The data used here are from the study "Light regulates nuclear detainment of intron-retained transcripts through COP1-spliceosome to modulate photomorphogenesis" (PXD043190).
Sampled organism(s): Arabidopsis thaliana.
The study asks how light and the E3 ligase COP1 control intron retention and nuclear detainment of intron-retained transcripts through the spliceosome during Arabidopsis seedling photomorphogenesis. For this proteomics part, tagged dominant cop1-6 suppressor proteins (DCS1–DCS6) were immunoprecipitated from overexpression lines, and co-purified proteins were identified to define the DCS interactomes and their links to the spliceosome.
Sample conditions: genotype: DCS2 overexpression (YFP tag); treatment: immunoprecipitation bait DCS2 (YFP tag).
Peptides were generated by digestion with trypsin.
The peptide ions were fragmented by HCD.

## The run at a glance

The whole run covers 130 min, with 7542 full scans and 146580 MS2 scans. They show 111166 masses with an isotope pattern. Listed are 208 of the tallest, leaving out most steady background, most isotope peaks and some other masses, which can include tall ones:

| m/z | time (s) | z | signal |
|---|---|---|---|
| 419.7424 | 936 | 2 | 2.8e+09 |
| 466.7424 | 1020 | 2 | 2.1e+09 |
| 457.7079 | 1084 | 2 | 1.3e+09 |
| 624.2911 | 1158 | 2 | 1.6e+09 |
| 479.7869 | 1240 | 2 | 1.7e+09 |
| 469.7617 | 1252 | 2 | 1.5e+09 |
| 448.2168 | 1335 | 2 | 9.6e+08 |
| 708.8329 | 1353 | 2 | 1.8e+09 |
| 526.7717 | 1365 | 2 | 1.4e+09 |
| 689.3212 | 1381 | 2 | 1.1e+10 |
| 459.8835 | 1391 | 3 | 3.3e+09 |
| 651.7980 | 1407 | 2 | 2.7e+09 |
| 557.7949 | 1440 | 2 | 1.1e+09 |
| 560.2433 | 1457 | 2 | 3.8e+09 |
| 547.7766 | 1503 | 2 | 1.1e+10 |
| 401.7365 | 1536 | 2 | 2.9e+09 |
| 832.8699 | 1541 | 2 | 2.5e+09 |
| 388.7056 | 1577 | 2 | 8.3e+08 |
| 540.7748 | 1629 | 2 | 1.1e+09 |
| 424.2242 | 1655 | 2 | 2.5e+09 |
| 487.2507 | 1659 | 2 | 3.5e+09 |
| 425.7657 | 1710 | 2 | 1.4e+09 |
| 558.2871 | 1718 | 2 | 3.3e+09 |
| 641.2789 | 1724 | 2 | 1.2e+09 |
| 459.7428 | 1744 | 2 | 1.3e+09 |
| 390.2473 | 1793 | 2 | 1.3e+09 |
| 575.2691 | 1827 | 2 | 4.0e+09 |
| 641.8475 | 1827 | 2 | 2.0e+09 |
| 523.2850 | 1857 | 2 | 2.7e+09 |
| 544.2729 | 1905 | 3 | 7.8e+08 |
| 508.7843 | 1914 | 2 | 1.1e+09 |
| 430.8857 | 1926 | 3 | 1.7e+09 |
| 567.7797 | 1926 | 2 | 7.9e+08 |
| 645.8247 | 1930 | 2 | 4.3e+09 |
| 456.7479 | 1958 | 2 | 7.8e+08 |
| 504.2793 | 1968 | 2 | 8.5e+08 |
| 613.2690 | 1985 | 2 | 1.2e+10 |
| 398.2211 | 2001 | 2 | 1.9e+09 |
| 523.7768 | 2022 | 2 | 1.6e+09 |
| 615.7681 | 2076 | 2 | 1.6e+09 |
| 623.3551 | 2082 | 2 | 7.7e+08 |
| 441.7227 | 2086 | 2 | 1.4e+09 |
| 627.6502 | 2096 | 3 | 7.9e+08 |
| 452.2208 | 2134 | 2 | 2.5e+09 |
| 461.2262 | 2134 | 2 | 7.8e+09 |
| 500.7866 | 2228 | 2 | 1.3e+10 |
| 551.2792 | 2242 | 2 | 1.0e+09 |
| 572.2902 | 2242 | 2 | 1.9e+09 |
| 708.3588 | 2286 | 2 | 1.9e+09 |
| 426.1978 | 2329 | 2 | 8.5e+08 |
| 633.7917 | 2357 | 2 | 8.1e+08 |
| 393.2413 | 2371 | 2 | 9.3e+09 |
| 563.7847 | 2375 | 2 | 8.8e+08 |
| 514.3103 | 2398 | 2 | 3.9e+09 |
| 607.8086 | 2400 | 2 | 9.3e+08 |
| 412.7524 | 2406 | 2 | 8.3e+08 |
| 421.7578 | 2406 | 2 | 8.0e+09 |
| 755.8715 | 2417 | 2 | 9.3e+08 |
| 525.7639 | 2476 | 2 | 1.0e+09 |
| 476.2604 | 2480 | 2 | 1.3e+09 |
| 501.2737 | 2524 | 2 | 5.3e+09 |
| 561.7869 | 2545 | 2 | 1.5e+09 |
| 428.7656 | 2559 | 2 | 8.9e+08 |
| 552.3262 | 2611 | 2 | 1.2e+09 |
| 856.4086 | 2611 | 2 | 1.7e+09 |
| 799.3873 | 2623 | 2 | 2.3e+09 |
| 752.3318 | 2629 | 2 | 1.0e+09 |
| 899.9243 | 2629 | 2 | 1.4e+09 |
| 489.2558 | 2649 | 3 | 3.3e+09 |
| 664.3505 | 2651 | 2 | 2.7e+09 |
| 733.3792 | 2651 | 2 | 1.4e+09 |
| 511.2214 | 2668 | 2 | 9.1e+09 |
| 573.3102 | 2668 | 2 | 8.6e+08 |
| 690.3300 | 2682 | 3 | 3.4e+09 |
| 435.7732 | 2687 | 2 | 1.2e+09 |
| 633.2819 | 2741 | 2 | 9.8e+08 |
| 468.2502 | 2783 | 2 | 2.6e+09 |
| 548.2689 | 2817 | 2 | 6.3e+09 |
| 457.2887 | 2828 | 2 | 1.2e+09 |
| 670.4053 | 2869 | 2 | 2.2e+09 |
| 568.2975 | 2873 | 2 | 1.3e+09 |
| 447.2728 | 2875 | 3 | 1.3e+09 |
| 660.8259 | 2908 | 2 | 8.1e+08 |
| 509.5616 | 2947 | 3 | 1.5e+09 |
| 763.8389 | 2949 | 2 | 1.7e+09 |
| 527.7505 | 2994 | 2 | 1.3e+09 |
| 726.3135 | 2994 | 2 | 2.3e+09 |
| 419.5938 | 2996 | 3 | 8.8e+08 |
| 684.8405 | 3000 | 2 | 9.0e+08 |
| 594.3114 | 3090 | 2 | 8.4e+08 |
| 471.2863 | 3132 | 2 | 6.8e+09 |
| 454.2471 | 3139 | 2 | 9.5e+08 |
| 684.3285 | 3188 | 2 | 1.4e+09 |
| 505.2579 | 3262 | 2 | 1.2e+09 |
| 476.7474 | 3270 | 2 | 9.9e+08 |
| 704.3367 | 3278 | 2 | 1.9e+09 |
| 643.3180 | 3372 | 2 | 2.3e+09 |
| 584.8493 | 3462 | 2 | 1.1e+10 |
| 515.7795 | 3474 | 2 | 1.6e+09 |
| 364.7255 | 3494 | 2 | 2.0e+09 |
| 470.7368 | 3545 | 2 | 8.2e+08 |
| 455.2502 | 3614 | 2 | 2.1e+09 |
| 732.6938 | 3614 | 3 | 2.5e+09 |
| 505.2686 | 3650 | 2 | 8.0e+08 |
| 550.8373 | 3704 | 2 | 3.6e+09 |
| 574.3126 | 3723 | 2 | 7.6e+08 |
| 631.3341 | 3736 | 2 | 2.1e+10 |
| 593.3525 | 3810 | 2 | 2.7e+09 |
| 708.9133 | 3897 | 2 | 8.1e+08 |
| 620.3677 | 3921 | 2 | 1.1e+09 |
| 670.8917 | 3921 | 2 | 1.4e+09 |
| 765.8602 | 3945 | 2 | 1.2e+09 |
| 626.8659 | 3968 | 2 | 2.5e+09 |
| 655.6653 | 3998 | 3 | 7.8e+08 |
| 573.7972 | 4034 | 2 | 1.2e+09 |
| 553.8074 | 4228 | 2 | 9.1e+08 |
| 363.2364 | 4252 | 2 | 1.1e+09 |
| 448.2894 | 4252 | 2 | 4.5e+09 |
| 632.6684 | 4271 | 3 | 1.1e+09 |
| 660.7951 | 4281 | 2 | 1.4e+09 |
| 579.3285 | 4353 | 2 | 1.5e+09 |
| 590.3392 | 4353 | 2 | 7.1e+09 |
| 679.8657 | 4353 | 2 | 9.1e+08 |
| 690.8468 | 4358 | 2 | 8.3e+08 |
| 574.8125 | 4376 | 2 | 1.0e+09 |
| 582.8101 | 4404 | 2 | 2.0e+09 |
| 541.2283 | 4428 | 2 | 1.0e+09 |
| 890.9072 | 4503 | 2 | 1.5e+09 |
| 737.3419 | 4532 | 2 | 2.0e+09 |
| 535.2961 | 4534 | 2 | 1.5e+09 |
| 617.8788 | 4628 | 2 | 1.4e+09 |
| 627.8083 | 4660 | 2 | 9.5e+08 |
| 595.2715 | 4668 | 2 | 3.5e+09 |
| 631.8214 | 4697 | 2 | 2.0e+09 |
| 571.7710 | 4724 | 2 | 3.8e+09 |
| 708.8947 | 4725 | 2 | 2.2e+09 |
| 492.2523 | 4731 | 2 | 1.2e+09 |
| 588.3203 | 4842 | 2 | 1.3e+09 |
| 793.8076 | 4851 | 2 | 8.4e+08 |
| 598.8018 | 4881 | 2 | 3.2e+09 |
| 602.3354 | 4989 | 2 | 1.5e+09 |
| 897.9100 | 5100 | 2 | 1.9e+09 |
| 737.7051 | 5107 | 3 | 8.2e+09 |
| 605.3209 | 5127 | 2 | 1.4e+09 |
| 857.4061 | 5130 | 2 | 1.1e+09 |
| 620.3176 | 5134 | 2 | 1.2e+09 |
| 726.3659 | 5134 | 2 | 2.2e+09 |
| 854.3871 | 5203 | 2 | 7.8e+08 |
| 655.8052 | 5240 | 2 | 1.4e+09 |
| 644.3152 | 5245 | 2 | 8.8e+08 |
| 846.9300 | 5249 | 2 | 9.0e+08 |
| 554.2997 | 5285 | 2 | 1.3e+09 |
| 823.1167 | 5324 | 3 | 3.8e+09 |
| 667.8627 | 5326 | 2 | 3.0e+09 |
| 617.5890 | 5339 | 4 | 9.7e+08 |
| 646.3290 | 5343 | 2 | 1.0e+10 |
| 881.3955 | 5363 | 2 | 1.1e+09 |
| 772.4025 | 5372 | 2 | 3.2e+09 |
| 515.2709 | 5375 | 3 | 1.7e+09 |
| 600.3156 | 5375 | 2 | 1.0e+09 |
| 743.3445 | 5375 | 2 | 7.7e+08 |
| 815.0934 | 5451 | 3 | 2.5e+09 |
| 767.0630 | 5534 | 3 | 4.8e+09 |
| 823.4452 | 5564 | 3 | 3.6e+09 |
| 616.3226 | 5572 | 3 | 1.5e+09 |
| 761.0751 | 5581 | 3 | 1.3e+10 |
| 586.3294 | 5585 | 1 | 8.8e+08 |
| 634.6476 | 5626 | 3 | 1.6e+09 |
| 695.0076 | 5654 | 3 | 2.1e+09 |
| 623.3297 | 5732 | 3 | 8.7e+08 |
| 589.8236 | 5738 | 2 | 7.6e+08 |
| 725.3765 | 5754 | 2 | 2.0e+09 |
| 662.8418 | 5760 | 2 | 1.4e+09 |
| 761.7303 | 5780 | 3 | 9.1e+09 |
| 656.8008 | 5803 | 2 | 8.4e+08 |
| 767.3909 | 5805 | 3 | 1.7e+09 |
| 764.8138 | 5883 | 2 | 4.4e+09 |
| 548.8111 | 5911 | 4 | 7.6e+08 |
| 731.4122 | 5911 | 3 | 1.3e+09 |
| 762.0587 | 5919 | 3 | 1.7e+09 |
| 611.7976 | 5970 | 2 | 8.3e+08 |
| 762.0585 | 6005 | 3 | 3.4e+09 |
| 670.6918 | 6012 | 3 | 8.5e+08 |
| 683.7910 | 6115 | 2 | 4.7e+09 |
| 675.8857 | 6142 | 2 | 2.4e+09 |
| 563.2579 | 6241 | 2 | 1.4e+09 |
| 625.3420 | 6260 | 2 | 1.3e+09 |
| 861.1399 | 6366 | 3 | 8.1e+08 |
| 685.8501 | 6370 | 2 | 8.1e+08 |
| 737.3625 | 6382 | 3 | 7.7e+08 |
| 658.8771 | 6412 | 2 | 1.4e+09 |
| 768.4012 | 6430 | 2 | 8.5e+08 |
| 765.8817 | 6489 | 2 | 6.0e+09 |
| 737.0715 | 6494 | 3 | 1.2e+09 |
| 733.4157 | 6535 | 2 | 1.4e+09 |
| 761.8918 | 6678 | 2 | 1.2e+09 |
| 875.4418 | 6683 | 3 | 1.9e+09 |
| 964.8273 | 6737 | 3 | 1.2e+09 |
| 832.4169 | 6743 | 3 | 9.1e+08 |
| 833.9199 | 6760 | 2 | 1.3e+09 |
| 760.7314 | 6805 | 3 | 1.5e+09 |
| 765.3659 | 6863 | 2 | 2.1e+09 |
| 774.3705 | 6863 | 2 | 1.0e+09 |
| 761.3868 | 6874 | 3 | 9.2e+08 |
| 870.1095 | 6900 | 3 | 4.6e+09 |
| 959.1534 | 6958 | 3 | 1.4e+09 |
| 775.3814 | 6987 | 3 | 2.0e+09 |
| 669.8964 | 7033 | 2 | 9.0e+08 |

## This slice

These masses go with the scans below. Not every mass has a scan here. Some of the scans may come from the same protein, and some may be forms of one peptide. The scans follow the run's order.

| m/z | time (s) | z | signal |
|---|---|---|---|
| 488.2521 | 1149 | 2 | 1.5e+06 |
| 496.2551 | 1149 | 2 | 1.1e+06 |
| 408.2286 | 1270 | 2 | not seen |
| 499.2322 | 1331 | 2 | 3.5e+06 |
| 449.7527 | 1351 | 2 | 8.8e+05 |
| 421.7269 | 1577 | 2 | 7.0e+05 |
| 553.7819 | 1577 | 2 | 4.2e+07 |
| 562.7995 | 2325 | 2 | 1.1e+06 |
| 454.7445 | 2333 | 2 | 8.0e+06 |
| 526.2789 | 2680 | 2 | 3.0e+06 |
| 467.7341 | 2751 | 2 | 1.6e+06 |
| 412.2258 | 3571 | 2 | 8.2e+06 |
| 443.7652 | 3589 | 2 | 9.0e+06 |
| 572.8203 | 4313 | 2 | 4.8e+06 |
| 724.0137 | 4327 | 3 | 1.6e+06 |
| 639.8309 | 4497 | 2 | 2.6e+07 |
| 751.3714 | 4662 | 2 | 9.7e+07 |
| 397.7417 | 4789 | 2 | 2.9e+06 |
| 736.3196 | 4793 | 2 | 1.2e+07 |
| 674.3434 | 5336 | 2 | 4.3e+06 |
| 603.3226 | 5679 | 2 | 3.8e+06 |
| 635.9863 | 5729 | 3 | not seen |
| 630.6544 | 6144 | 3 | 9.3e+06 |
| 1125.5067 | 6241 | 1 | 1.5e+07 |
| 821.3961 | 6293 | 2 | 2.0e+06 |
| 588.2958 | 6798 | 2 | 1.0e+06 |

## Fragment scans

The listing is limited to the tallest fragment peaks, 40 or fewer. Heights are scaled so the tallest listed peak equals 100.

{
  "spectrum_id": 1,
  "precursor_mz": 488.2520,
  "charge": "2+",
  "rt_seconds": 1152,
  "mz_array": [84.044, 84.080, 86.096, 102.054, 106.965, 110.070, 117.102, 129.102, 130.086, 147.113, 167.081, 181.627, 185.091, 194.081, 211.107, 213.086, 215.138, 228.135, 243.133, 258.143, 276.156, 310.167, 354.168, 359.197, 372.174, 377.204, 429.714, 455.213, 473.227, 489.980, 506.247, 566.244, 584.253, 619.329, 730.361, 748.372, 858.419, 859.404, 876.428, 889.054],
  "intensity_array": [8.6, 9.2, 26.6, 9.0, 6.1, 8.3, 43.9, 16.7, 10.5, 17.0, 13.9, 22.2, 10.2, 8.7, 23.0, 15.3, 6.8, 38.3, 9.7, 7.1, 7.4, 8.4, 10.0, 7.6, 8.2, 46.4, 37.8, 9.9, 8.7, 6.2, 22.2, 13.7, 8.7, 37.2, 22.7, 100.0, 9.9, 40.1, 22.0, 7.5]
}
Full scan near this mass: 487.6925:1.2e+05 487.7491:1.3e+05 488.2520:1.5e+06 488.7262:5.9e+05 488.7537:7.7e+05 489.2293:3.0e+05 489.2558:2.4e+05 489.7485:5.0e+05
Ions assigned: 147.113 y1 +K; 276.156 y2 +E; 377.204 y3 +T; 506.247 y4 +E; 619.329 y5 +L; 310.167 y5^2+; 748.372 y6 +E; 876.428 y7 +Q; 228.135 b2 +VQ; 129.102 y1-18; 130.086 y1-17; 258.143 y2-18; 359.197 y3-18; 730.361 y6-18; 858.419 y7-18; 859.404 y7-17; 429.714 y7-18^2+; 211.107 b2-17; 215.138 int EL-28; 243.133 int EL; 354.168 int ELE-18; 372.174 int ELE; 473.227 int ELET; 84.044 imm(E-18); 84.080 imm(K-17); 86.096 imm(L/I); 102.054 imm(E)
Assignment: VQELETEK
How sure: very strong, 99%

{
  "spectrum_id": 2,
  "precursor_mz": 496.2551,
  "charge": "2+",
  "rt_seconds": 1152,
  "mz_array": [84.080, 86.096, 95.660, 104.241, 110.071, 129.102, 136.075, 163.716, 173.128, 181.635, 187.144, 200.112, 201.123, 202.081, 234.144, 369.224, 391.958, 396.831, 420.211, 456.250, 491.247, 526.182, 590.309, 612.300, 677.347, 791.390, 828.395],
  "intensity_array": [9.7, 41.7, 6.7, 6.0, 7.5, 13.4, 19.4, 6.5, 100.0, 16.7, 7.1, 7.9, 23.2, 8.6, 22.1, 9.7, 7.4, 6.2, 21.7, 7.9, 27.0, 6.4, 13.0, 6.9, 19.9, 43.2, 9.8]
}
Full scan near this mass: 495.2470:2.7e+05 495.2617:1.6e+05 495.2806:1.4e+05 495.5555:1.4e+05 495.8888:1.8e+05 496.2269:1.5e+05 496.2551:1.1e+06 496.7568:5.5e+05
Ions assigned: 234.144 y2 +SK; 420.211 y4 +GE; 491.247 y5 +A; 590.309 y6 +V; 677.347 y7 +S; 791.390 y8 +N; 201.123 b2 +SL; 129.102 y1-18; 612.300 b7-17; 173.128 a2; 202.081 int NS; 84.080 imm(K-17); 86.096 imm(L/I)
Assignment: SLNSVAGESK
How sure: very strong, 99%

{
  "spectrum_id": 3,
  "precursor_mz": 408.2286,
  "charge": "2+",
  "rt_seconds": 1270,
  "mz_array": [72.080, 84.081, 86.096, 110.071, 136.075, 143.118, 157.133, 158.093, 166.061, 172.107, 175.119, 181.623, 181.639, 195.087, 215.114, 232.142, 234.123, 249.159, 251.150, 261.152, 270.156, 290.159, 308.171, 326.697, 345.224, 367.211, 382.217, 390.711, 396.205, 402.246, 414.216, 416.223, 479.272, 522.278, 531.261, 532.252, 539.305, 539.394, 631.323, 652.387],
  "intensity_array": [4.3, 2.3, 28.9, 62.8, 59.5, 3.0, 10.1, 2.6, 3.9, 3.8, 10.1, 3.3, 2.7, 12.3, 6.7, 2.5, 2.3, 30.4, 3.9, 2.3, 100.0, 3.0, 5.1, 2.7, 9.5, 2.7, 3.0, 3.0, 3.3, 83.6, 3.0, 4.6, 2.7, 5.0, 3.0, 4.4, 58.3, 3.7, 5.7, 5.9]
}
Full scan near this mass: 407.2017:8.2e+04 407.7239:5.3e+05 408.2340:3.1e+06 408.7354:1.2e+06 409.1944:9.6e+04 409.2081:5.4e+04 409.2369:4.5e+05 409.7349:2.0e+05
Ions assigned: 175.119 y1 +R; 232.142 y2 +G; 345.224 y3 +I; 402.246 y4 +G; 539.305 y5 +H; 270.156 y5^2+; 652.387 y6 +I; 326.697 y6^2+; 414.216 b3 +YIH; 158.093 y1-17; 215.114 y2-17; 522.278 y5-17; 396.205 b3-18; 249.159 a2; 195.087 int HG; 251.150 int IH; 308.171 int IHG; 86.096 imm(L/I); 110.071 imm(H); 136.075 imm(Y)
Assignment: YIHGIGR
How sure: very strong, 99%

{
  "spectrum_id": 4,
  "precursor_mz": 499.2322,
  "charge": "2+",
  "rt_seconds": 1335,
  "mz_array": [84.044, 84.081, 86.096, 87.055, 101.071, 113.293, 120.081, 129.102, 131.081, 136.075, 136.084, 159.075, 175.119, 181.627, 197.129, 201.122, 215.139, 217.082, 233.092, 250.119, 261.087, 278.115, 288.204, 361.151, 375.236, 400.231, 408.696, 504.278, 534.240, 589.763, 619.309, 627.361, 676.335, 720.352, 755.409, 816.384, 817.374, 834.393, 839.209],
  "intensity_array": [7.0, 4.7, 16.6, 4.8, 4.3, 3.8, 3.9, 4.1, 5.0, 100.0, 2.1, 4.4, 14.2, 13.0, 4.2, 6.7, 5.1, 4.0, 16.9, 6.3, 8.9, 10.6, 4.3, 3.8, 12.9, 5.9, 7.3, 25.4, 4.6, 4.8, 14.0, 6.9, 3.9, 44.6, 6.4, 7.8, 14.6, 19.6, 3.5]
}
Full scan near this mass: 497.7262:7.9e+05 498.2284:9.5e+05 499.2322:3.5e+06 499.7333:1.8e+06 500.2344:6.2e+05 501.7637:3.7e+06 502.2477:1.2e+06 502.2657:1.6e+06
Ions assigned: 175.119 y1 +R; 288.204 y2 +I; 375.236 y3 +S; 504.278 y4 +E; 619.309 y5 +D; 720.352 y6 +T; 834.393 y7 +N; 278.115 b2 +YN; 816.384 y7-18; 817.374 y7-17; 408.696 y7-18^2+; 261.087 b2-17; 361.151 b3-18; 250.119 a2; 201.122 int SI; 217.082 int TD; 84.044 imm(E-18); 86.096 imm(L/I); 87.055 imm(N); 136.075 imm(Y)
Assignment: YNTDESIR
How sure: very strong, 99%

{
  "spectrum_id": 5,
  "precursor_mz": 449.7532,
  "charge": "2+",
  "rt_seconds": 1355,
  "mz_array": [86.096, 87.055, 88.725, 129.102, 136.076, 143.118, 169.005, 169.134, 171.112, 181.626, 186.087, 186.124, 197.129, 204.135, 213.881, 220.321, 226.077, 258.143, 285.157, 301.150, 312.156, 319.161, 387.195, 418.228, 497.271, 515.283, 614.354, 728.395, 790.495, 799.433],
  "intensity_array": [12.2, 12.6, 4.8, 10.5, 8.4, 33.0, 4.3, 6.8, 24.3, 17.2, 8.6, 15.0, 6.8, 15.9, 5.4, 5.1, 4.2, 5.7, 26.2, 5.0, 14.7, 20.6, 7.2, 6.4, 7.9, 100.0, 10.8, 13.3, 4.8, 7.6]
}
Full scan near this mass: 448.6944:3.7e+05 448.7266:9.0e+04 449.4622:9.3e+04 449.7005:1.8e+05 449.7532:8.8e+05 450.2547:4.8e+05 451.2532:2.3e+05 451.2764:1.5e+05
Ions assigned: 204.135 y2 +GK; 319.161 y3 +D; 418.228 y4 +V; 515.283 y5 +P; 258.143 y5^2+; 614.354 y6 +V; 728.395 y7 +N; 799.433 y8 +A; 171.112 b2 +VA; 285.157 b3 +N; 129.102 y1-18; 186.124 y2-18; 301.150 y3-18; 497.271 y5-18; 143.118 a2; 169.134 int VP-28; 186.087 int AN; 197.129 int VP; 312.156 int PVD; 87.055 imm(N)
Assignment: VANVPVDGK
How sure: very strong, 99%

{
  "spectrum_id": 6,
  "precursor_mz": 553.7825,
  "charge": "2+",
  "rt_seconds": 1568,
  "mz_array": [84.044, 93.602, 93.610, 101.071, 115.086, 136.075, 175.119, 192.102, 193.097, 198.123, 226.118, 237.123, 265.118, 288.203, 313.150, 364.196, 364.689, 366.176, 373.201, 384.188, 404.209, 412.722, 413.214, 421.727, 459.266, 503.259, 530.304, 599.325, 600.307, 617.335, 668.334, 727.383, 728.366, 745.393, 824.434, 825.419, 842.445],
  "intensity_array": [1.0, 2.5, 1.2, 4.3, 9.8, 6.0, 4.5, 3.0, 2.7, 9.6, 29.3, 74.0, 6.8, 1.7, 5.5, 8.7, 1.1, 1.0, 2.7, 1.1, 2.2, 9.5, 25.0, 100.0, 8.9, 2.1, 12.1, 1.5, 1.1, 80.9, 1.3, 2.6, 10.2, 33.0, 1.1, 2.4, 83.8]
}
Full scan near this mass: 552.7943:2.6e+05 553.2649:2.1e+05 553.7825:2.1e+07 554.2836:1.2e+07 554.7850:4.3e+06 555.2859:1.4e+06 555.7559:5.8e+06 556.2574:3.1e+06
Ions assigned: 175.119 y1 +R; 288.203 y2 +I; 459.266 y4 +GN; 530.304 y5 +A; 617.335 y6 +S; 745.393 y7 +Q; 373.201 y7^2+; 842.445 y8 +P; 421.727 y8^2+; 503.259 y9^2+ +Y; 265.118 b2 +TY; 599.325 y6-18; 600.307 y6-17; 727.383 y7-18; 728.366 y7-17; 364.196 y7-18^2+; 364.689 y7-17^2+; 824.434 y8-18; 825.419 y8-17; 412.722 y8-18^2+; 413.214 y8-17^2+; 237.123 a2; 198.123 int PQ-28; 226.118 int PQ; 313.150 int PQS; 384.188 int PQSA; 84.044 imm(Q-17); 101.071 imm(Q); 136.075 imm(Y)
Assignment: TYPQSAGNIR
How sure: very strong, 99%

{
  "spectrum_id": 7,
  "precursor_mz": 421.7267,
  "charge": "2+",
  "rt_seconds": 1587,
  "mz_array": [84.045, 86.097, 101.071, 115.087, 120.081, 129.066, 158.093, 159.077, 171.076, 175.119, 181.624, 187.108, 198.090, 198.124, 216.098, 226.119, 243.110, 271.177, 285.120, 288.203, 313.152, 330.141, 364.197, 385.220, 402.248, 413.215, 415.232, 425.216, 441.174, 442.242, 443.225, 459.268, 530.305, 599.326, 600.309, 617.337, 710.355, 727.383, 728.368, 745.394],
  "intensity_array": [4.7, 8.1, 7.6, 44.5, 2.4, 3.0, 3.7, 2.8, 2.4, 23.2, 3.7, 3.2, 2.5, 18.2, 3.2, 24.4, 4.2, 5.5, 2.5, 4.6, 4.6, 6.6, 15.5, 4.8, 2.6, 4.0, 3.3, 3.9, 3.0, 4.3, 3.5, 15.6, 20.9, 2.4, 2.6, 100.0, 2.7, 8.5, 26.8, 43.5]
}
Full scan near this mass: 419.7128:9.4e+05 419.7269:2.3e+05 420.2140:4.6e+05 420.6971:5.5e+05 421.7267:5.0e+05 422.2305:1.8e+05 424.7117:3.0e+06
Against scan 6, the neutral mass is about 264.11 Da lighter. The two peak together, so the shorter may have broken off the longer in the ion source. Shared peaks include that scan's y1, y2, y4, y5, y6 and y7.
Ions assigned: 175.119 y1 +R; 288.203 y2 +I; 402.248 y3 +N; 459.268 y4 +G; 530.305 y5 +A; 617.337 y6 +S; 745.394 y7 +Q; 226.119 b2 +PQ; 313.152 b3 +S; 158.093 y1-17; 271.177 y2-17; 385.220 y3-17; 442.242 y4-17; 599.326 y6-18; 600.309 y6-17; 727.383 y7-18; 728.368 y7-17; 364.197 y7-18^2+; 198.124 a2; 413.215 parent-17^2+; 129.066 int AG; 159.077 int SA; 198.090 int QS-18; 216.098 int QS; 243.110 int AGN; 330.141 int SAGN; 84.045 imm(Q-17); 86.097 imm(L/I); 101.071 imm(Q)
Assignment: PQSAGNIR
How sure: very strong, 99%

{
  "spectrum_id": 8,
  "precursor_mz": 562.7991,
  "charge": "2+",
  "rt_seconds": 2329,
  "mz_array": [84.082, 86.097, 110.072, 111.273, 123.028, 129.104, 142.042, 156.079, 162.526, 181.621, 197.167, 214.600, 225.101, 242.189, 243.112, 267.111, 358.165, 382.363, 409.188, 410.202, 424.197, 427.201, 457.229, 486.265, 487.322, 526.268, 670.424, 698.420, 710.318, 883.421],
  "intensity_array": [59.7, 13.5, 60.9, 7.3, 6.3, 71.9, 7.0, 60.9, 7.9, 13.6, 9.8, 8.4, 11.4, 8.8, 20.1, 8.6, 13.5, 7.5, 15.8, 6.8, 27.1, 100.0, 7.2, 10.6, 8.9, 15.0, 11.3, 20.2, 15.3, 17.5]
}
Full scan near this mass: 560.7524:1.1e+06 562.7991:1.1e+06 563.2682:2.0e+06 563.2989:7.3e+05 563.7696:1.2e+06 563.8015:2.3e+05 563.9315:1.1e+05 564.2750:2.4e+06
Ions assigned: 156.079 y1 +H; 243.112 y2 +S; 427.201 y4 +PS; 526.268 y5 +V; 883.421 y8 +EDI; 242.189 b2 +KL; 486.265 b4 +ED; 698.420 b6 +IV; 225.101 y2-18; 409.188 y4-18; 670.424 a6; 358.165 int LED; 84.082 imm(K-17); 86.097 imm(L/I); 110.072 imm(H)
Assignment: KLEDIVPSSH
How sure: very strong, 99%

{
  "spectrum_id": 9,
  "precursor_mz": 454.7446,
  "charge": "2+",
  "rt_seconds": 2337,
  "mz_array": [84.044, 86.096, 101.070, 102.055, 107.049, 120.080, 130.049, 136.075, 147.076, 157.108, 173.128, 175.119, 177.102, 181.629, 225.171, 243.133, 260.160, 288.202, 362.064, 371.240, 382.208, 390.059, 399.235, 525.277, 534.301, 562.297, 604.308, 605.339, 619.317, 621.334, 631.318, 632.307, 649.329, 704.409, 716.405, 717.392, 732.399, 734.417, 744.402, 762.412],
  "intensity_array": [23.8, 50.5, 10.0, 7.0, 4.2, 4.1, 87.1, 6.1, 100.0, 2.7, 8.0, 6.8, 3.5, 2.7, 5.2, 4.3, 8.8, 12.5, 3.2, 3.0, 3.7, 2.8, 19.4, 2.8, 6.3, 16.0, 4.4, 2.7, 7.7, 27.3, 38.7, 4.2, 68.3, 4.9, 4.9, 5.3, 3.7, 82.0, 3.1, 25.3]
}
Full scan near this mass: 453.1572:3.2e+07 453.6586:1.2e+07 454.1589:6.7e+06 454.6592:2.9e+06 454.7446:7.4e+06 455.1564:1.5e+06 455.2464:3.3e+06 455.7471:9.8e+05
Ions assigned: 147.076 y1 +Q; 260.160 y2 +L; 399.235 b3 +RIE; 562.297 b4 +Y; 649.329 b5 +S; 762.412 b6 +L; 130.049 y1-17; 243.133 y2-17; 382.208 b3-17; 631.318 b5-18; 632.307 b5-17; 744.402 b6-18; 371.240 a3; 534.301 a4; 621.334 a5; 734.417 a6; 84.044 imm(E-18); 86.096 imm(L/I); 101.070 imm(Q); 102.055 imm(E); 136.075 imm(Y)
Assignment: RIEYSLQ
How sure: strong, 95%

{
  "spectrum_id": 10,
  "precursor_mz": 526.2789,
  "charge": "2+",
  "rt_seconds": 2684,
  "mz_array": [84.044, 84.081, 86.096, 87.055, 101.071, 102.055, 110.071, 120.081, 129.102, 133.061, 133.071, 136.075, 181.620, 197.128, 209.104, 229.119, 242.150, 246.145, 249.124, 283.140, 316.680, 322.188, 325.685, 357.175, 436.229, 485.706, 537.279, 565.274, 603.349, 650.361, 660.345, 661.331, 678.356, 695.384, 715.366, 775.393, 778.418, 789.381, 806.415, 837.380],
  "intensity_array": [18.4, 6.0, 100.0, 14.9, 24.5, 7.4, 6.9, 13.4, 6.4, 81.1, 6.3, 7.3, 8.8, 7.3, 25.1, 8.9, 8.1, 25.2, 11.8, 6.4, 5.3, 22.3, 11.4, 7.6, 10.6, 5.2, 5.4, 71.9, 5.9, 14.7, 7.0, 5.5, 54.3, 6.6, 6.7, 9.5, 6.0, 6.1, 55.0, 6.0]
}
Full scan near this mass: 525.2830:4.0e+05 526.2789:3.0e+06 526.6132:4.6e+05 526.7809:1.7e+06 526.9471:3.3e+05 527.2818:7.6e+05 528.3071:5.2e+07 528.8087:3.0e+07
Ions assigned: 133.061 y1 +N; 246.145 y2 +I; 209.104 b2 +AH; 322.188 b3 +L; 436.229 b4 +N; 565.274 b5 +E; 283.140 b5^2+; 678.356 b6 +I; 806.415 b7 +Q; 229.119 y2-17; 357.175 y3-17; 660.345 b6-18; 661.331 b6-17; 537.279 a5; 650.361 a6; 778.418 a7; 242.150 int IQ; 84.044 imm(E-18); 86.096 imm(L/I); 87.055 imm(N); 101.071 imm(Q); 102.055 imm(E); 110.071 imm(H)
Assignment: AHLNEIQIN
How sure: very strong, 99%

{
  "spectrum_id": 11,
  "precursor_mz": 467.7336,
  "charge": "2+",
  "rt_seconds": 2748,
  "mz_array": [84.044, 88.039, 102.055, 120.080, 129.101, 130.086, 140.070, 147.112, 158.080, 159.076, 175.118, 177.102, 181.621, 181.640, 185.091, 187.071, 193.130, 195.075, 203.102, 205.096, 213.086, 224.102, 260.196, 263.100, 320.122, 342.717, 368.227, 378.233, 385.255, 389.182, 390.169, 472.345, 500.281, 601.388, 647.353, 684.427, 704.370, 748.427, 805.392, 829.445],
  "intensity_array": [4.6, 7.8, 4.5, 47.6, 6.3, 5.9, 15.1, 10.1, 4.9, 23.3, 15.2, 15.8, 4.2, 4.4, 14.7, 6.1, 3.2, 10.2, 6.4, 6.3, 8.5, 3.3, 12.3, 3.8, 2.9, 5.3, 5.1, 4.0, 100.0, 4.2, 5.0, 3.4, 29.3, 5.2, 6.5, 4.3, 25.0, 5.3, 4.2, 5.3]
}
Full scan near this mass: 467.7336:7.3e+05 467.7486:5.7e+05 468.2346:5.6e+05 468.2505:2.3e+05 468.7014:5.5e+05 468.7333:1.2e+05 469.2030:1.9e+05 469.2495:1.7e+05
Ions assigned: 175.118 y1 +R; 385.255 y3 +PI; 500.281 y4 +D; 647.353 y5 +F; 704.370 y6 +G; 368.227 y3-17; 213.086 b2-18; 102.055 a1; 203.102 a2; 159.076 int TG; 177.102 int GF-28; 205.096 int GF; 263.100 int FD; 320.122 int GFD; 84.044 imm(E-18); 88.039 imm(D); 120.080 imm(F)
Assignment: ETGFDPIR
How sure: very strong, 99%

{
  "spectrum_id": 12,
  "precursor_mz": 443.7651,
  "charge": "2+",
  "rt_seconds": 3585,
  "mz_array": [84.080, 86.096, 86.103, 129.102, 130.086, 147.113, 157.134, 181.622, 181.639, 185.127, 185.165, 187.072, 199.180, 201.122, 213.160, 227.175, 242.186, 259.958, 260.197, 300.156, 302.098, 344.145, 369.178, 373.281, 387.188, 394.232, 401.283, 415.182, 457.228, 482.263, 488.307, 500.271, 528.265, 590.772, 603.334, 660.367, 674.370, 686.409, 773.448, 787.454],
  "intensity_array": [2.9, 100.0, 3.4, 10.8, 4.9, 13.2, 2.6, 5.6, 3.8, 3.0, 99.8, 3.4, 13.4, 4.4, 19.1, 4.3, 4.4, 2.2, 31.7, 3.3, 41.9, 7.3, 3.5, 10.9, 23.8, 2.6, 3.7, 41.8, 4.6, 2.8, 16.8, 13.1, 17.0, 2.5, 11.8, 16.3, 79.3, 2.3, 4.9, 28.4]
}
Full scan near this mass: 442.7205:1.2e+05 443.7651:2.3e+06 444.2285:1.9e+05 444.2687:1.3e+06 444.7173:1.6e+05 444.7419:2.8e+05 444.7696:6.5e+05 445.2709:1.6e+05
Ions assigned: 147.113 y1 +K; 260.197 y2 +L; 373.281 y3 +L; 488.307 y4 +D; 674.370 y6 +EG; 787.454 y7 +I; 394.232 y7^2+; 213.160 b2 +VI; 129.102 y1-18; 130.086 y1-17; 242.186 y2-18; 185.165 a2; 187.072 int EG; 199.180 int LL-28; 227.175 int LL; 300.156 int IEG; 302.098 int EGD; 415.182 int IEGD; 84.080 imm(K-17); 86.096 imm(L/I)
Assignment: VIEGDLLK
How sure: very strong, 99%

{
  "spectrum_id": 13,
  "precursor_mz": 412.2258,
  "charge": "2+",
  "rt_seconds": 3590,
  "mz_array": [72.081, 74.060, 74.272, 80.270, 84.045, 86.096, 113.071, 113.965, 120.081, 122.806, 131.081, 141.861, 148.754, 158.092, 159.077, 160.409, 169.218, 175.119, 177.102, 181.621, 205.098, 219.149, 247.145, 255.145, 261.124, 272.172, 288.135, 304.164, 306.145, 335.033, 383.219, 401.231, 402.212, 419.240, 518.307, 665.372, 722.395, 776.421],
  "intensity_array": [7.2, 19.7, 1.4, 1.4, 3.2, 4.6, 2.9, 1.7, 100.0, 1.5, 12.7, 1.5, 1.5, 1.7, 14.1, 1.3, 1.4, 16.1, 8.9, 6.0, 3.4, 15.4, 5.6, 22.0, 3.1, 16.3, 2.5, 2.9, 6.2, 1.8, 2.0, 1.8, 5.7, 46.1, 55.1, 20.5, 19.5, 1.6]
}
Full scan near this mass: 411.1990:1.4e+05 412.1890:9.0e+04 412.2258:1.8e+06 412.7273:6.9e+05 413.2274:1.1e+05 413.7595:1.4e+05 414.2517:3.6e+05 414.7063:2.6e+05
Ions assigned: 175.119 y1 +R; 272.172 y2 +P; 419.240 y3 +F; 518.307 y4 +V; 665.372 y5 +F; 722.395 y6 +G; 159.077 b2 +TG; 306.145 b3 +F; 158.092 y1-17; 255.145 y2-17; 401.231 y3-18; 402.212 y3-17; 288.135 b3-18; 74.060 a1; 131.081 a2; 177.102 int GF-28; 205.098 int GF; 219.149 int FV-28; 247.145 int FV; 304.164 int GFV; 72.081 imm(V); 120.081 imm(F)
Assignment: TGFVFPR
How sure: very strong, 99%

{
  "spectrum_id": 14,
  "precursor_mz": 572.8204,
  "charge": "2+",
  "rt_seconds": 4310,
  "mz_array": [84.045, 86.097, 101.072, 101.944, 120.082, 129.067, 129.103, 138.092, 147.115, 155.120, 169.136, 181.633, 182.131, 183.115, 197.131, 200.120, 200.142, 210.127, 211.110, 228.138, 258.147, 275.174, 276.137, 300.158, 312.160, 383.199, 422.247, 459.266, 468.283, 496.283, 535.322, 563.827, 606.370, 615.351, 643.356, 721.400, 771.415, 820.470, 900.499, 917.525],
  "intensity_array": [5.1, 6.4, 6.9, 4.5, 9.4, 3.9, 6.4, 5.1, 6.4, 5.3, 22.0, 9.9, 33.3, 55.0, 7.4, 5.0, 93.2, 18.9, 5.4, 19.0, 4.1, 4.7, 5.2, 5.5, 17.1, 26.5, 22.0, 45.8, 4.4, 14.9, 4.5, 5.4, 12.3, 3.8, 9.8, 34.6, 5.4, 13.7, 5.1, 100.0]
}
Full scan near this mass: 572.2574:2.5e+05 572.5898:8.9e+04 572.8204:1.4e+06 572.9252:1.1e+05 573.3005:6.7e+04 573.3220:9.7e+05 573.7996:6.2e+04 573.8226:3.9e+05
Ions assigned: 147.115 y1 +K; 275.174 y2 +Q; 422.247 y3 +F; 606.370 y5 +AI; 721.400 y6 +D; 820.470 y7 +V; 917.525 y8 +P; 459.266 y8^2+; 228.138 b2 +QV; 129.103 y1-18; 258.147 y2-17; 900.499 y8-17; 210.127 b2-18; 211.110 b2-17; 101.072 a1; 200.142 a2; 563.827 parent-18^2+; 169.136 int VP-28; 197.131 int VP; 276.137 int FQ; 300.158 int DAI; 312.160 int PVD; 383.199 int PVDA; 496.283 int PVDAI; 643.356 int PVDAIF; 84.045 imm(Q-17); 86.097 imm(L/I); 120.082 imm(F)
Assignment: QVPVDAIFQK
How sure: very strong, 99%

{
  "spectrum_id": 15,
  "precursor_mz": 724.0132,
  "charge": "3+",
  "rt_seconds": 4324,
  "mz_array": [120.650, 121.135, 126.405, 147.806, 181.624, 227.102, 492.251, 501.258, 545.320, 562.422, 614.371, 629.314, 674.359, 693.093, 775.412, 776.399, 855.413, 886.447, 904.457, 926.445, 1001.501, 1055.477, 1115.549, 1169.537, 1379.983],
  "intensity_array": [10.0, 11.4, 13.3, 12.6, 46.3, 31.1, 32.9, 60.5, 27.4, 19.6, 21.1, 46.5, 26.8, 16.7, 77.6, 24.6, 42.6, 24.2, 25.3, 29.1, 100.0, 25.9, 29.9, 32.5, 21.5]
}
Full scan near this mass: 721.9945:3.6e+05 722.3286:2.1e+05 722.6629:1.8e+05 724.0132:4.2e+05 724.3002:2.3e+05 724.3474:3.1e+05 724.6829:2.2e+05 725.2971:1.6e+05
Ions assigned: 545.320 y4; 674.359 y5 +E; 775.412 y6 +T; 904.457 y7 +E; 1001.501 y8 +P; 501.258 y8^2+; 1115.549 y9 +N; 629.314 b5; 855.413 b7 +PE; 926.445 b8 +A; 1055.477 b9 +E; 1169.537 b10 +N; 886.447 y7-18; 492.251 y8-18^2+; 227.102 int EP
Assignment: KEEIEPEAENPETEAWLR
How sure: very strong, 99%

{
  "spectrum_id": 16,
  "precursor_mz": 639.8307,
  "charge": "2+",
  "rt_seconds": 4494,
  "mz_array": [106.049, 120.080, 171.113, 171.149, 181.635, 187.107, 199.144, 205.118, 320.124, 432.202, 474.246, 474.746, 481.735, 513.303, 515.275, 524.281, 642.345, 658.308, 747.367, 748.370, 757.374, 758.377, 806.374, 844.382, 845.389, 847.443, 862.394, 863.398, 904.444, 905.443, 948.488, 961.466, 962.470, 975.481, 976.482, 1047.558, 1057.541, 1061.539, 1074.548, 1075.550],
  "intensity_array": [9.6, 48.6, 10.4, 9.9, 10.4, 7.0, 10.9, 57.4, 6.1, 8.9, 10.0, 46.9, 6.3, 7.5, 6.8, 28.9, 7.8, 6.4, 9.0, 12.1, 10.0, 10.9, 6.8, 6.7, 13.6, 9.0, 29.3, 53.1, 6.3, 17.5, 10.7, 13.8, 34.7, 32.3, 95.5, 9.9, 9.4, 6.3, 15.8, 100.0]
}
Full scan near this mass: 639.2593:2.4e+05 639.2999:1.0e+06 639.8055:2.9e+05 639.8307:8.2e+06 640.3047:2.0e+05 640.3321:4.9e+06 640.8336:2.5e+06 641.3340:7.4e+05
Ions assigned: 106.049 y1 +S; 205.118 y2 +V; 171.113 b2 +LG; 747.367 b7; 862.394 b8 +D; 975.481 b9 +I; 1074.548 b10 +V; 187.107 y2-18; 844.382 b8-18; 320.124 int GFD; 120.080 imm(F)
Assignment: LGFDEGKDIVVS
How sure: very strong, 99%

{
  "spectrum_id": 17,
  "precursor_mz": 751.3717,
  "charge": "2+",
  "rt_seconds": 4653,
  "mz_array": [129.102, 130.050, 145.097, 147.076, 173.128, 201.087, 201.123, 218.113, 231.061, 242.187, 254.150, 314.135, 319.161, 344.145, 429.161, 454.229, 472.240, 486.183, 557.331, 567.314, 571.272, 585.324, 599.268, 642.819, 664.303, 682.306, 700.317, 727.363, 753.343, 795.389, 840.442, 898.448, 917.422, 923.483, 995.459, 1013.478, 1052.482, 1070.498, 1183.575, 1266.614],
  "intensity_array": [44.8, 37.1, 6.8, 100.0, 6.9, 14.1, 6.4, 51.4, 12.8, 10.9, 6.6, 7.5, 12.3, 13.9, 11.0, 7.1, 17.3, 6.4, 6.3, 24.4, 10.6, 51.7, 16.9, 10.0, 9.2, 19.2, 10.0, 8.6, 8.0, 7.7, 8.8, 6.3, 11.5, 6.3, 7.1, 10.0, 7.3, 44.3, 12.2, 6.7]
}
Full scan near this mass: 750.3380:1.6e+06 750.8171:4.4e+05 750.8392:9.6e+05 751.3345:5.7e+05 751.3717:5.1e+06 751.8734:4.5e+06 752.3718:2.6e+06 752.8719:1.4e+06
Ions assigned: 147.076 y1 +Q; 218.113 y2 +A; 319.161 y3 +T; 917.422 y9; 231.061 b2 +DD; 344.145 b3 +L; 472.240 b4 +K; 585.324 b5 +L; 898.448 b8 +PTD; 1013.478 b9 +D; 1070.498 b10 +G; 1183.575 b11 +L; 642.819 b12^2+ +T; 130.050 y1-17; 201.087 y2-17; 454.229 b4-18; 567.314 b5-18; 995.459 b9-18; 1052.482 b10-18; 1266.614 b12-18; 557.331 a5; 242.187 int LK; 314.135 int PTD; 429.161 int PTDD; 486.183 int PTDDG; 599.268 int PTDDGL
Assignment: DDLKLPTDDGLTAQ
How sure: very strong, 99%

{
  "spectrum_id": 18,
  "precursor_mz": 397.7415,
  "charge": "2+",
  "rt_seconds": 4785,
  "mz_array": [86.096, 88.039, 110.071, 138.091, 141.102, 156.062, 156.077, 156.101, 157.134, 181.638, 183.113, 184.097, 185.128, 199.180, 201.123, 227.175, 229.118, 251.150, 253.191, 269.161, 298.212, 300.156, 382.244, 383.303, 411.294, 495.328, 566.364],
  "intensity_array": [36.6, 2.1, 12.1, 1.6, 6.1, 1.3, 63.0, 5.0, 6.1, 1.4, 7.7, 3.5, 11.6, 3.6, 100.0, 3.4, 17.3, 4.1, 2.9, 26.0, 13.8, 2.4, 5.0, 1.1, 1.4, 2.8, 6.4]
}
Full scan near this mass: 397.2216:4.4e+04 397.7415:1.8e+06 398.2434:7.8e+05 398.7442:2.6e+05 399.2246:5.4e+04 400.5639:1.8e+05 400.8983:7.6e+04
Ions assigned: 156.077 y1 +H; 269.161 y2 +I; 382.244 y3 +L; 495.328 y4 +L; 566.364 y5 +A; 229.118 b2 +DL; 300.156 b3 +A; 251.150 y2-18; 88.039 a1; 201.123 a2; 157.134 int LA-28; 185.128 int LA; 199.180 int LL-28; 227.175 int LL; 298.212 int LAL; 411.294 int LALL; 86.096 imm(L/I); 110.071 imm(H)
Assignment: DLALLIH
How sure: weak, 50%
Competing matches: DLALIIH - weak, 50%
These differ only by I and L, which have the same mass.

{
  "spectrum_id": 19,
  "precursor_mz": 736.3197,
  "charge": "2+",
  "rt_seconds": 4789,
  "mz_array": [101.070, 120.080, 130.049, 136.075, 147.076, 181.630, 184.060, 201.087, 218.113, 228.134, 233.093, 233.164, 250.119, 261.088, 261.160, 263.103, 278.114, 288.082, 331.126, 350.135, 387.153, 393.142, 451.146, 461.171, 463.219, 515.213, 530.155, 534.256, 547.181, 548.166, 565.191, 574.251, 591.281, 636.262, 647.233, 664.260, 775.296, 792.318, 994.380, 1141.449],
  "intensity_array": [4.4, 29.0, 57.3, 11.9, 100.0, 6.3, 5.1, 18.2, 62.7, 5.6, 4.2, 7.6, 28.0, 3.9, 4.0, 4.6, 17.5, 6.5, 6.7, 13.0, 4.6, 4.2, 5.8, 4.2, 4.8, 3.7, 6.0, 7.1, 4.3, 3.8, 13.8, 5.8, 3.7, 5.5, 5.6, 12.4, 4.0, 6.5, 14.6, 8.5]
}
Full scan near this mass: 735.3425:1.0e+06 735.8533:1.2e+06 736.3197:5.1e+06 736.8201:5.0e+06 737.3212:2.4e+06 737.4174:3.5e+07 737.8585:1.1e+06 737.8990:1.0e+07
Ions assigned: 147.076 y1 +Q; 218.113 y2 +A; 278.114 b2 +NY; 393.142 b3 +D; 565.191 b5 +GD; 664.260 b6 +V; 792.318 b7 +Q; 994.380 b9 +SD; 1141.449 b10 +F; 130.049 y1-17; 201.087 y2-17; 261.088 b2-17; 547.181 b5-18; 548.166 b5-17; 647.233 b6-17; 775.296 b7-17; 250.119 a2; 636.262 a6; 228.134 int VQ; 233.164 int FL-28; 261.160 int FL; 263.103 int DF; 288.082 int DGD; 331.126 int QSD; 350.135 int SDF; 387.153 int DGDV; 451.146 int YDGD; 463.219 int SDFL; 101.070 imm(Q); 120.080 imm(F); 136.075 imm(Y)
Assignment: NYDGDVQSDFLAQ
How sure: very strong, 99%

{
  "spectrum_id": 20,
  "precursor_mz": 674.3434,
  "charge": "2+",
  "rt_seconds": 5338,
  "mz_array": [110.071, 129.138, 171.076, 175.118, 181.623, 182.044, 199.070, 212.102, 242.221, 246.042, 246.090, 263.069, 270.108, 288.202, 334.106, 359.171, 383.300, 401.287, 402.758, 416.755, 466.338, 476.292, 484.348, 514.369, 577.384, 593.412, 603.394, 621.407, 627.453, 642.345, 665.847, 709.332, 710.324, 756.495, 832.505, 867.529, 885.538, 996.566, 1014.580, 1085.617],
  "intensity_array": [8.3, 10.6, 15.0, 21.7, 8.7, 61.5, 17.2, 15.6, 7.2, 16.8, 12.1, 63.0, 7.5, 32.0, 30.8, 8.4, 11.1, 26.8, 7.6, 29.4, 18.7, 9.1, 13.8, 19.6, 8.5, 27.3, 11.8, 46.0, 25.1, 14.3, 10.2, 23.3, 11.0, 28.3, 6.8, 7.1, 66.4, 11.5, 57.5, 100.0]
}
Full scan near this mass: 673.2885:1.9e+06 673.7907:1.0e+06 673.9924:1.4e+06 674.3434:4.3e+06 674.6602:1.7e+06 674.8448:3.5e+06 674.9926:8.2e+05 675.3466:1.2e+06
Ions assigned: 175.118 y1 +R; 288.202 y2 +L; 401.287 y3 +I; 514.369 y4 +I; 627.453 y5 +L; 756.495 y6 +E; 885.538 y7 +E; 1014.580 y8 +E; 1085.617 y9 +A; 263.069 b2 +DM(ox); 334.106 b3 +A; 867.529 y7-18; 996.566 y8-18; 199.070 b2-64; 270.108 b3-64; 642.345 parent-64^2+
Assignment: DM(ox)AEEELIILR
How sure: very strong, 99%

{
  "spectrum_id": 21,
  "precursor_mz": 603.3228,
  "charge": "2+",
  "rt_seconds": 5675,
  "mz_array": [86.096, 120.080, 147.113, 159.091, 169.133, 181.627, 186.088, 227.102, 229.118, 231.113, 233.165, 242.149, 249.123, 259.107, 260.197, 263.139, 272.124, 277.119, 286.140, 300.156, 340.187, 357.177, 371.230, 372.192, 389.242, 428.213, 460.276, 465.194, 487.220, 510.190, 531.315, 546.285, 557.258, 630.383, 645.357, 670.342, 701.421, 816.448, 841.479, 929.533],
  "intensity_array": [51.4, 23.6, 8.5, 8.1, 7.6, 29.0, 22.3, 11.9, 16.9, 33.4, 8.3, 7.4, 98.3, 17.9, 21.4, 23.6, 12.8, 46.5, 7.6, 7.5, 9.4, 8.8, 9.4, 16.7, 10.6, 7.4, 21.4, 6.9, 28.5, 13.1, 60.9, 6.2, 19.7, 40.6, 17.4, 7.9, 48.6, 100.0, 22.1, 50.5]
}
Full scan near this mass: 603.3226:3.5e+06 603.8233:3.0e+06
Ions assigned: 147.113 y1 +K; 260.197 y2 +L; 389.242 y3 +E; 460.276 y4 +A; 531.315 y5 +A; 630.383 y6 +V; 701.421 y7 +A; 816.448 y8 +D; 929.533 y9 +I; 277.119 b2 +EF; 371.230 y3-18; 259.107 b2-18; 372.192 b3-18; 487.220 b4-18; 249.123 a2; 229.118 int ID; 242.149 int AVA; 272.124 int AAE; 286.140 int DAV; 300.156 int IDA; 357.177 int DAVA; 86.096 imm(L/I); 120.080 imm(F)
Assignment: EFIDAVAAELK
How sure: very strong, 99%

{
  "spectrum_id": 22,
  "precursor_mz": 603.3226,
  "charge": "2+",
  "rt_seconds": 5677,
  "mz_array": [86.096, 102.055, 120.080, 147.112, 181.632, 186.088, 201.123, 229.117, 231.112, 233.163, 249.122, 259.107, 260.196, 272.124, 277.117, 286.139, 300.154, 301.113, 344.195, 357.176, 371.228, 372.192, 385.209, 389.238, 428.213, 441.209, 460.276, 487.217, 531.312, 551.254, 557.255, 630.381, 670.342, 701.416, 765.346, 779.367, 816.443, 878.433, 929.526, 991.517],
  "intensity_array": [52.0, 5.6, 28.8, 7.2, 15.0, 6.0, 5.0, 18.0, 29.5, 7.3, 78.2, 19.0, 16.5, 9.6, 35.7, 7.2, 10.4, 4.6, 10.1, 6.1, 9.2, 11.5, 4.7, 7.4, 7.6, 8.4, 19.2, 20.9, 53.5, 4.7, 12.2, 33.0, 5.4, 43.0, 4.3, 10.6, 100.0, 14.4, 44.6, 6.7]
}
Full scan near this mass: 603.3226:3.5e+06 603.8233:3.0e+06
The same precursor as scan 21 and at about the same time. Recurring here: scan 21's y2, y3, y4, y5, y6, y7, y8 and y9.
Ions assigned: 147.112 y1 +K; 260.196 y2 +L; 389.238 y3 +E; 460.276 y4 +A; 531.312 y5 +A; 630.381 y6 +V; 701.416 y7 +A; 816.443 y8 +D; 929.526 y9 +I; 277.117 b2 +EF; 371.228 y3-18; 259.107 b2-18; 372.192 b3-18; 487.217 b4-18; 102.055 a1; 249.122 a2; 201.123 int ID-28; 229.117 int ID; 272.124 int AAE; 286.139 int DAV; 300.154 int IDA; 357.176 int DAVA; 385.209 int AAEL; 86.096 imm(L/I); 120.080 imm(F)
Assignment: EFIDAVAAELK
How sure: very strong, 99%

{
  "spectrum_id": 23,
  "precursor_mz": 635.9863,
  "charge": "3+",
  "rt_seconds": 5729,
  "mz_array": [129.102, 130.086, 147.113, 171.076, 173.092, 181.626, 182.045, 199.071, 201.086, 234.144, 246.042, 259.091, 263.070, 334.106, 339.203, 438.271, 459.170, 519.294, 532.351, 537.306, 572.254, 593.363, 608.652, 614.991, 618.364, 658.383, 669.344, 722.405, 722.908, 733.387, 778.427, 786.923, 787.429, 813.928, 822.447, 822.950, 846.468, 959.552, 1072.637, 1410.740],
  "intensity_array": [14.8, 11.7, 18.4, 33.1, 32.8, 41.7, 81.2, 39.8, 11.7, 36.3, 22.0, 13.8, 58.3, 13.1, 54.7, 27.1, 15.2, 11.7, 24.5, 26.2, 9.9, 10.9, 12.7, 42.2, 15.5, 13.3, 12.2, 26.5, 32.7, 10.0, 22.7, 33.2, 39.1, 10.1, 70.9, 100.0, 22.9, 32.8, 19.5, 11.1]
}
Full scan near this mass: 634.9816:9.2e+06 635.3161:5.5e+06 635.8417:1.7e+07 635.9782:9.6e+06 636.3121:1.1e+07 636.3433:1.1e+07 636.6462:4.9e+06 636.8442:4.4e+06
Relative to scan 20, the neutral mass is about 558.26 Da heavier. Shared peaks include scan 20's b2 and b3. Moved by the same mass: that scan's y1 to 733.387 (y6 here), y2 to 846.468 (y7 here), y3 to 959.552 (y8 here), y4 to 1072.637 (y9 here).
Ions assigned: 147.113 y1 +K; 234.144 y2 +S; 733.387 y6; 846.468 y7 +L; 959.552 y8 +I; 1072.637 y9 +I; 593.363 y10^2+ +L; 722.405 y12^2+ +EE; 786.923 y13^2+ +E; 822.447 y14^2+ +A; 263.070 b2 +DM(ox); 334.106 b3 +A; 129.102 y1-18; 130.086 y1-17; 813.928 y14-17^2+; 199.071 b2-64; 459.170 int AEEE; 722.908 y12^2+ isotope; 787.429 y13^2+ isotope; 822.950 y14^2+ isotope
Assignment: DM(ox)AEEELIILRDEVSK
How sure: very strong, 99%

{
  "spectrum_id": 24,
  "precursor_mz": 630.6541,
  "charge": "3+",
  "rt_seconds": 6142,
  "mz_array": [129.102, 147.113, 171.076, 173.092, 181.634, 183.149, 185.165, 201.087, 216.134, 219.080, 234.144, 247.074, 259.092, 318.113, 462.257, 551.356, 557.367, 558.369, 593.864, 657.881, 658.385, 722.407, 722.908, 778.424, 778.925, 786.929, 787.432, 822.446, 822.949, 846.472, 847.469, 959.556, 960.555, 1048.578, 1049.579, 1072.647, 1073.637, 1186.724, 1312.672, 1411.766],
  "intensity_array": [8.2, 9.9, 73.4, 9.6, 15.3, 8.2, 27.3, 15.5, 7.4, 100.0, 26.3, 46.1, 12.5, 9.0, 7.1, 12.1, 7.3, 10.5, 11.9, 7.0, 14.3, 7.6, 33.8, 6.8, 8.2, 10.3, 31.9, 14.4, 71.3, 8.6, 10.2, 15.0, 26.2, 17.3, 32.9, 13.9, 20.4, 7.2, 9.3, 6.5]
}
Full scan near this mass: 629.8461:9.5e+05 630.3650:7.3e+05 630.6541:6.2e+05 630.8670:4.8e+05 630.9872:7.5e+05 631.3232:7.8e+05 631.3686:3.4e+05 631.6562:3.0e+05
Relative to scan 23, the neutral mass is about 16.00 Da lighter. Recurring here: that scan's y1, y2, y7, y8, y9, y12^2+, y13^2+ and y14^2+. Shifted by that mass: scan 23's b2 to 247.074, b3 to 318.113.
Ions assigned: 147.113 y1 +K; 234.144 y2 +S; 462.257 y4 +EV; 846.472 y7 +LRD; 959.556 y8 +I; 1072.647 y9 +I; 657.881 y11^2+ +EL; 722.407 y12^2+ +E; 786.929 y13^2+ +E; 822.446 y14^2+ +A; 247.074 b2 +DM; 318.113 b3 +A; 129.102 y1-18; 216.134 y2-18; 778.424 y13-17^2+; 219.080 a2; 778.925 y13-17^2+ isotope
Assignment: DMAEEELIILRDEVSK
How sure: very strong, 99%

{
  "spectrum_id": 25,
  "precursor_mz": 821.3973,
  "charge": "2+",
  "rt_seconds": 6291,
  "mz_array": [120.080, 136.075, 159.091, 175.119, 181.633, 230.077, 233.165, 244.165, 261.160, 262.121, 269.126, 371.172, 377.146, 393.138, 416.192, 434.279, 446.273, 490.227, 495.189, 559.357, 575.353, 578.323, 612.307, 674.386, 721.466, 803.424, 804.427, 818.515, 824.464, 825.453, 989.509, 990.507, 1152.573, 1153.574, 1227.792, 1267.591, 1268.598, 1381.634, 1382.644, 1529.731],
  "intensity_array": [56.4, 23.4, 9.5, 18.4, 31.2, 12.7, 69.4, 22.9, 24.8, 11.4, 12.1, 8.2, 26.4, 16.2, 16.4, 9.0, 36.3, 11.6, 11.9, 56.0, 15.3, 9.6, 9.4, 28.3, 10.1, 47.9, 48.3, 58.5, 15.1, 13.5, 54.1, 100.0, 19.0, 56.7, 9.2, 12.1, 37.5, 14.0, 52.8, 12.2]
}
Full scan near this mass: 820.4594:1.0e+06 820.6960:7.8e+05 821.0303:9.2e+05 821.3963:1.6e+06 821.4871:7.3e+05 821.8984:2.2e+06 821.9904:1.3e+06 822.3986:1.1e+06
Ions assigned: 175.119 y1 +R; 446.273 y4 +GTI; 559.357 y5 +I; 674.386 y6 +D; 803.424 y7 +E; 989.509 y8 +W; 1152.573 y9 +Y; 1267.591 y10 +D; 1381.634 y11 +N; 261.160 b2 +LF; 490.227 b4 +ND; 233.165 a2; 230.077 int ND; 262.121 int FN; 377.146 int FND; 393.138 int NDY; 120.080 imm(F); 136.075 imm(Y); 159.091 imm(W); 804.427 y7 isotope
Assignment: LFNDYWEDIGTIR
How sure: very strong, 99%

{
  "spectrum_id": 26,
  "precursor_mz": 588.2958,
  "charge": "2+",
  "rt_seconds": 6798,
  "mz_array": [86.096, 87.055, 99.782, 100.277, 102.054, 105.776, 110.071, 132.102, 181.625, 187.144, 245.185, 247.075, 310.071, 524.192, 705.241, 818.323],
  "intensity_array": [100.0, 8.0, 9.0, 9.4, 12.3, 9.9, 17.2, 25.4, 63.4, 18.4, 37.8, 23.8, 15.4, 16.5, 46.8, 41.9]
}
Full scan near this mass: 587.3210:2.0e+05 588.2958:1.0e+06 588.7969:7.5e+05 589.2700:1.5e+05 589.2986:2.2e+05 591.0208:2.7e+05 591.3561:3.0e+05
Ions assigned: 132.102 y1 +L; 245.185 y2 +I; 247.075 b2 +DM; 705.241 b6; 818.323 b7 +L; 86.096 imm(L/I); 102.054 imm(E)
Assignment: DMAEEELIIL
How sure: very strong, 99%

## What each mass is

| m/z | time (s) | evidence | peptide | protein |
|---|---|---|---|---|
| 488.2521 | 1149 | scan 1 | VQELETEK | ADG2 |
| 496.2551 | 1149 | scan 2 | SLNSVAGESK | ADG2 |
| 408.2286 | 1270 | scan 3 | YIHGIGR | RPS13 |
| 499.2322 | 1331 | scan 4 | YNTDESIR | CICDH (or a close relative) |
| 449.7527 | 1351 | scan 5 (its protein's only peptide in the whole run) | VANVPVDGK | CTP synthase (A0A5S9XBQ0) (rests on one peptide) |
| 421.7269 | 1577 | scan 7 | PQSAGNIR | ELF5A-2 |
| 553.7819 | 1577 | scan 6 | TYPQSAGNIR | ELF5A-2 |
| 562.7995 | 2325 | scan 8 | KLEDIVPSSH | ELF5A-2 (or a close relative) |
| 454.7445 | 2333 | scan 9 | RIEYSLQ | RPS13 |
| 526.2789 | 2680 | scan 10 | AHLNEIQIN | ARP2 |
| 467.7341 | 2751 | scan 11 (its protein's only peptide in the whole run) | ETGFDPIR | PVA22 (rests on one peptide) |
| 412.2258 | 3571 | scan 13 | TGFVFPR | SEC6 |
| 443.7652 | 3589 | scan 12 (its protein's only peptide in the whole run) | VIEGDLLK | MLP31 (rests on one peptide) |
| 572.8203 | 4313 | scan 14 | QVPVDAIFQK | ARP2 |
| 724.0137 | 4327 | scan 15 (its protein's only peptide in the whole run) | KEEIEPEAENPETEAWLR | Pre-mRNA-processing factor 17 (Q9XIJ3) (rests on one peptide) |
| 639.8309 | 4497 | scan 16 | LGFDEGKDIVVS | ELF5A-2 |
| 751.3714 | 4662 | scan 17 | DDLKLPTDDGLTAQ | ELF5A-2 |
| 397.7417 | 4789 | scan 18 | DLALLIH (I or L uncertain) | CICDH (or a close relative) |
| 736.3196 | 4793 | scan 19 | NYDGDVQSDFLAQ | CICDH (or a close relative) |
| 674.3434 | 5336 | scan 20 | DM(ox)AEEELIILR | RPS13 |
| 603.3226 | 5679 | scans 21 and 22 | EFIDAVAAELK | CICDH |
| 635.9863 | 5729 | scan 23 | DM(ox)AEEELIILRDEVSK | RPS13 |
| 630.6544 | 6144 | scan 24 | DMAEEELIILRDEVSK | RPS13 |
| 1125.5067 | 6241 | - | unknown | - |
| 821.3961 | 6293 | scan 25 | LFNDYWEDIGTIR | ADG2 |
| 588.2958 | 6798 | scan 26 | DMAEEELIIL | RPS13 |

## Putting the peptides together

- Scans 1, 2 and 25: 3 peptides of Glucose-1-phosphate adenylyltransferase large subunit 1, chloroplastic (ADG2, P55229). These scans cover residues 67-84 and 345-357 of its 522 residues.
- Scans 3, 9, 20, 23, 24 and 26: 5 peptides of Small ribosomal subunit protein uS13c (RPS13, P42732). These scans cover residues 60-73 and 92-107 of its 169 residues.
- Scans 4, 18, 19, 21 and 22: 4 peptides of Cytosolic isocitrate dehydrogenase [NADP] (CICDH, Q9SRZ6). These scans cover residues 183-190, 271-283, 375-381 and 395-405 of its 410 residues. 3 of the peptides could also come from a close relative.
- Scans 6, 7, 8, 16 and 17: 5 peptides of Eukaryotic translation initiation factor 5A-2 (ELF5A-2, Q93VP3). These scans cover residues 18-27, 69-78, 112-125 and 128-139 of its 159 residues. 1 of the peptides could also come from a close relative.
- Scans 10 and 14: 2 peptides of Large ribosomal subunit protein uL3y (ARP2, P22738). These scans cover residues 179-187 and 205-214 of its 390 residues.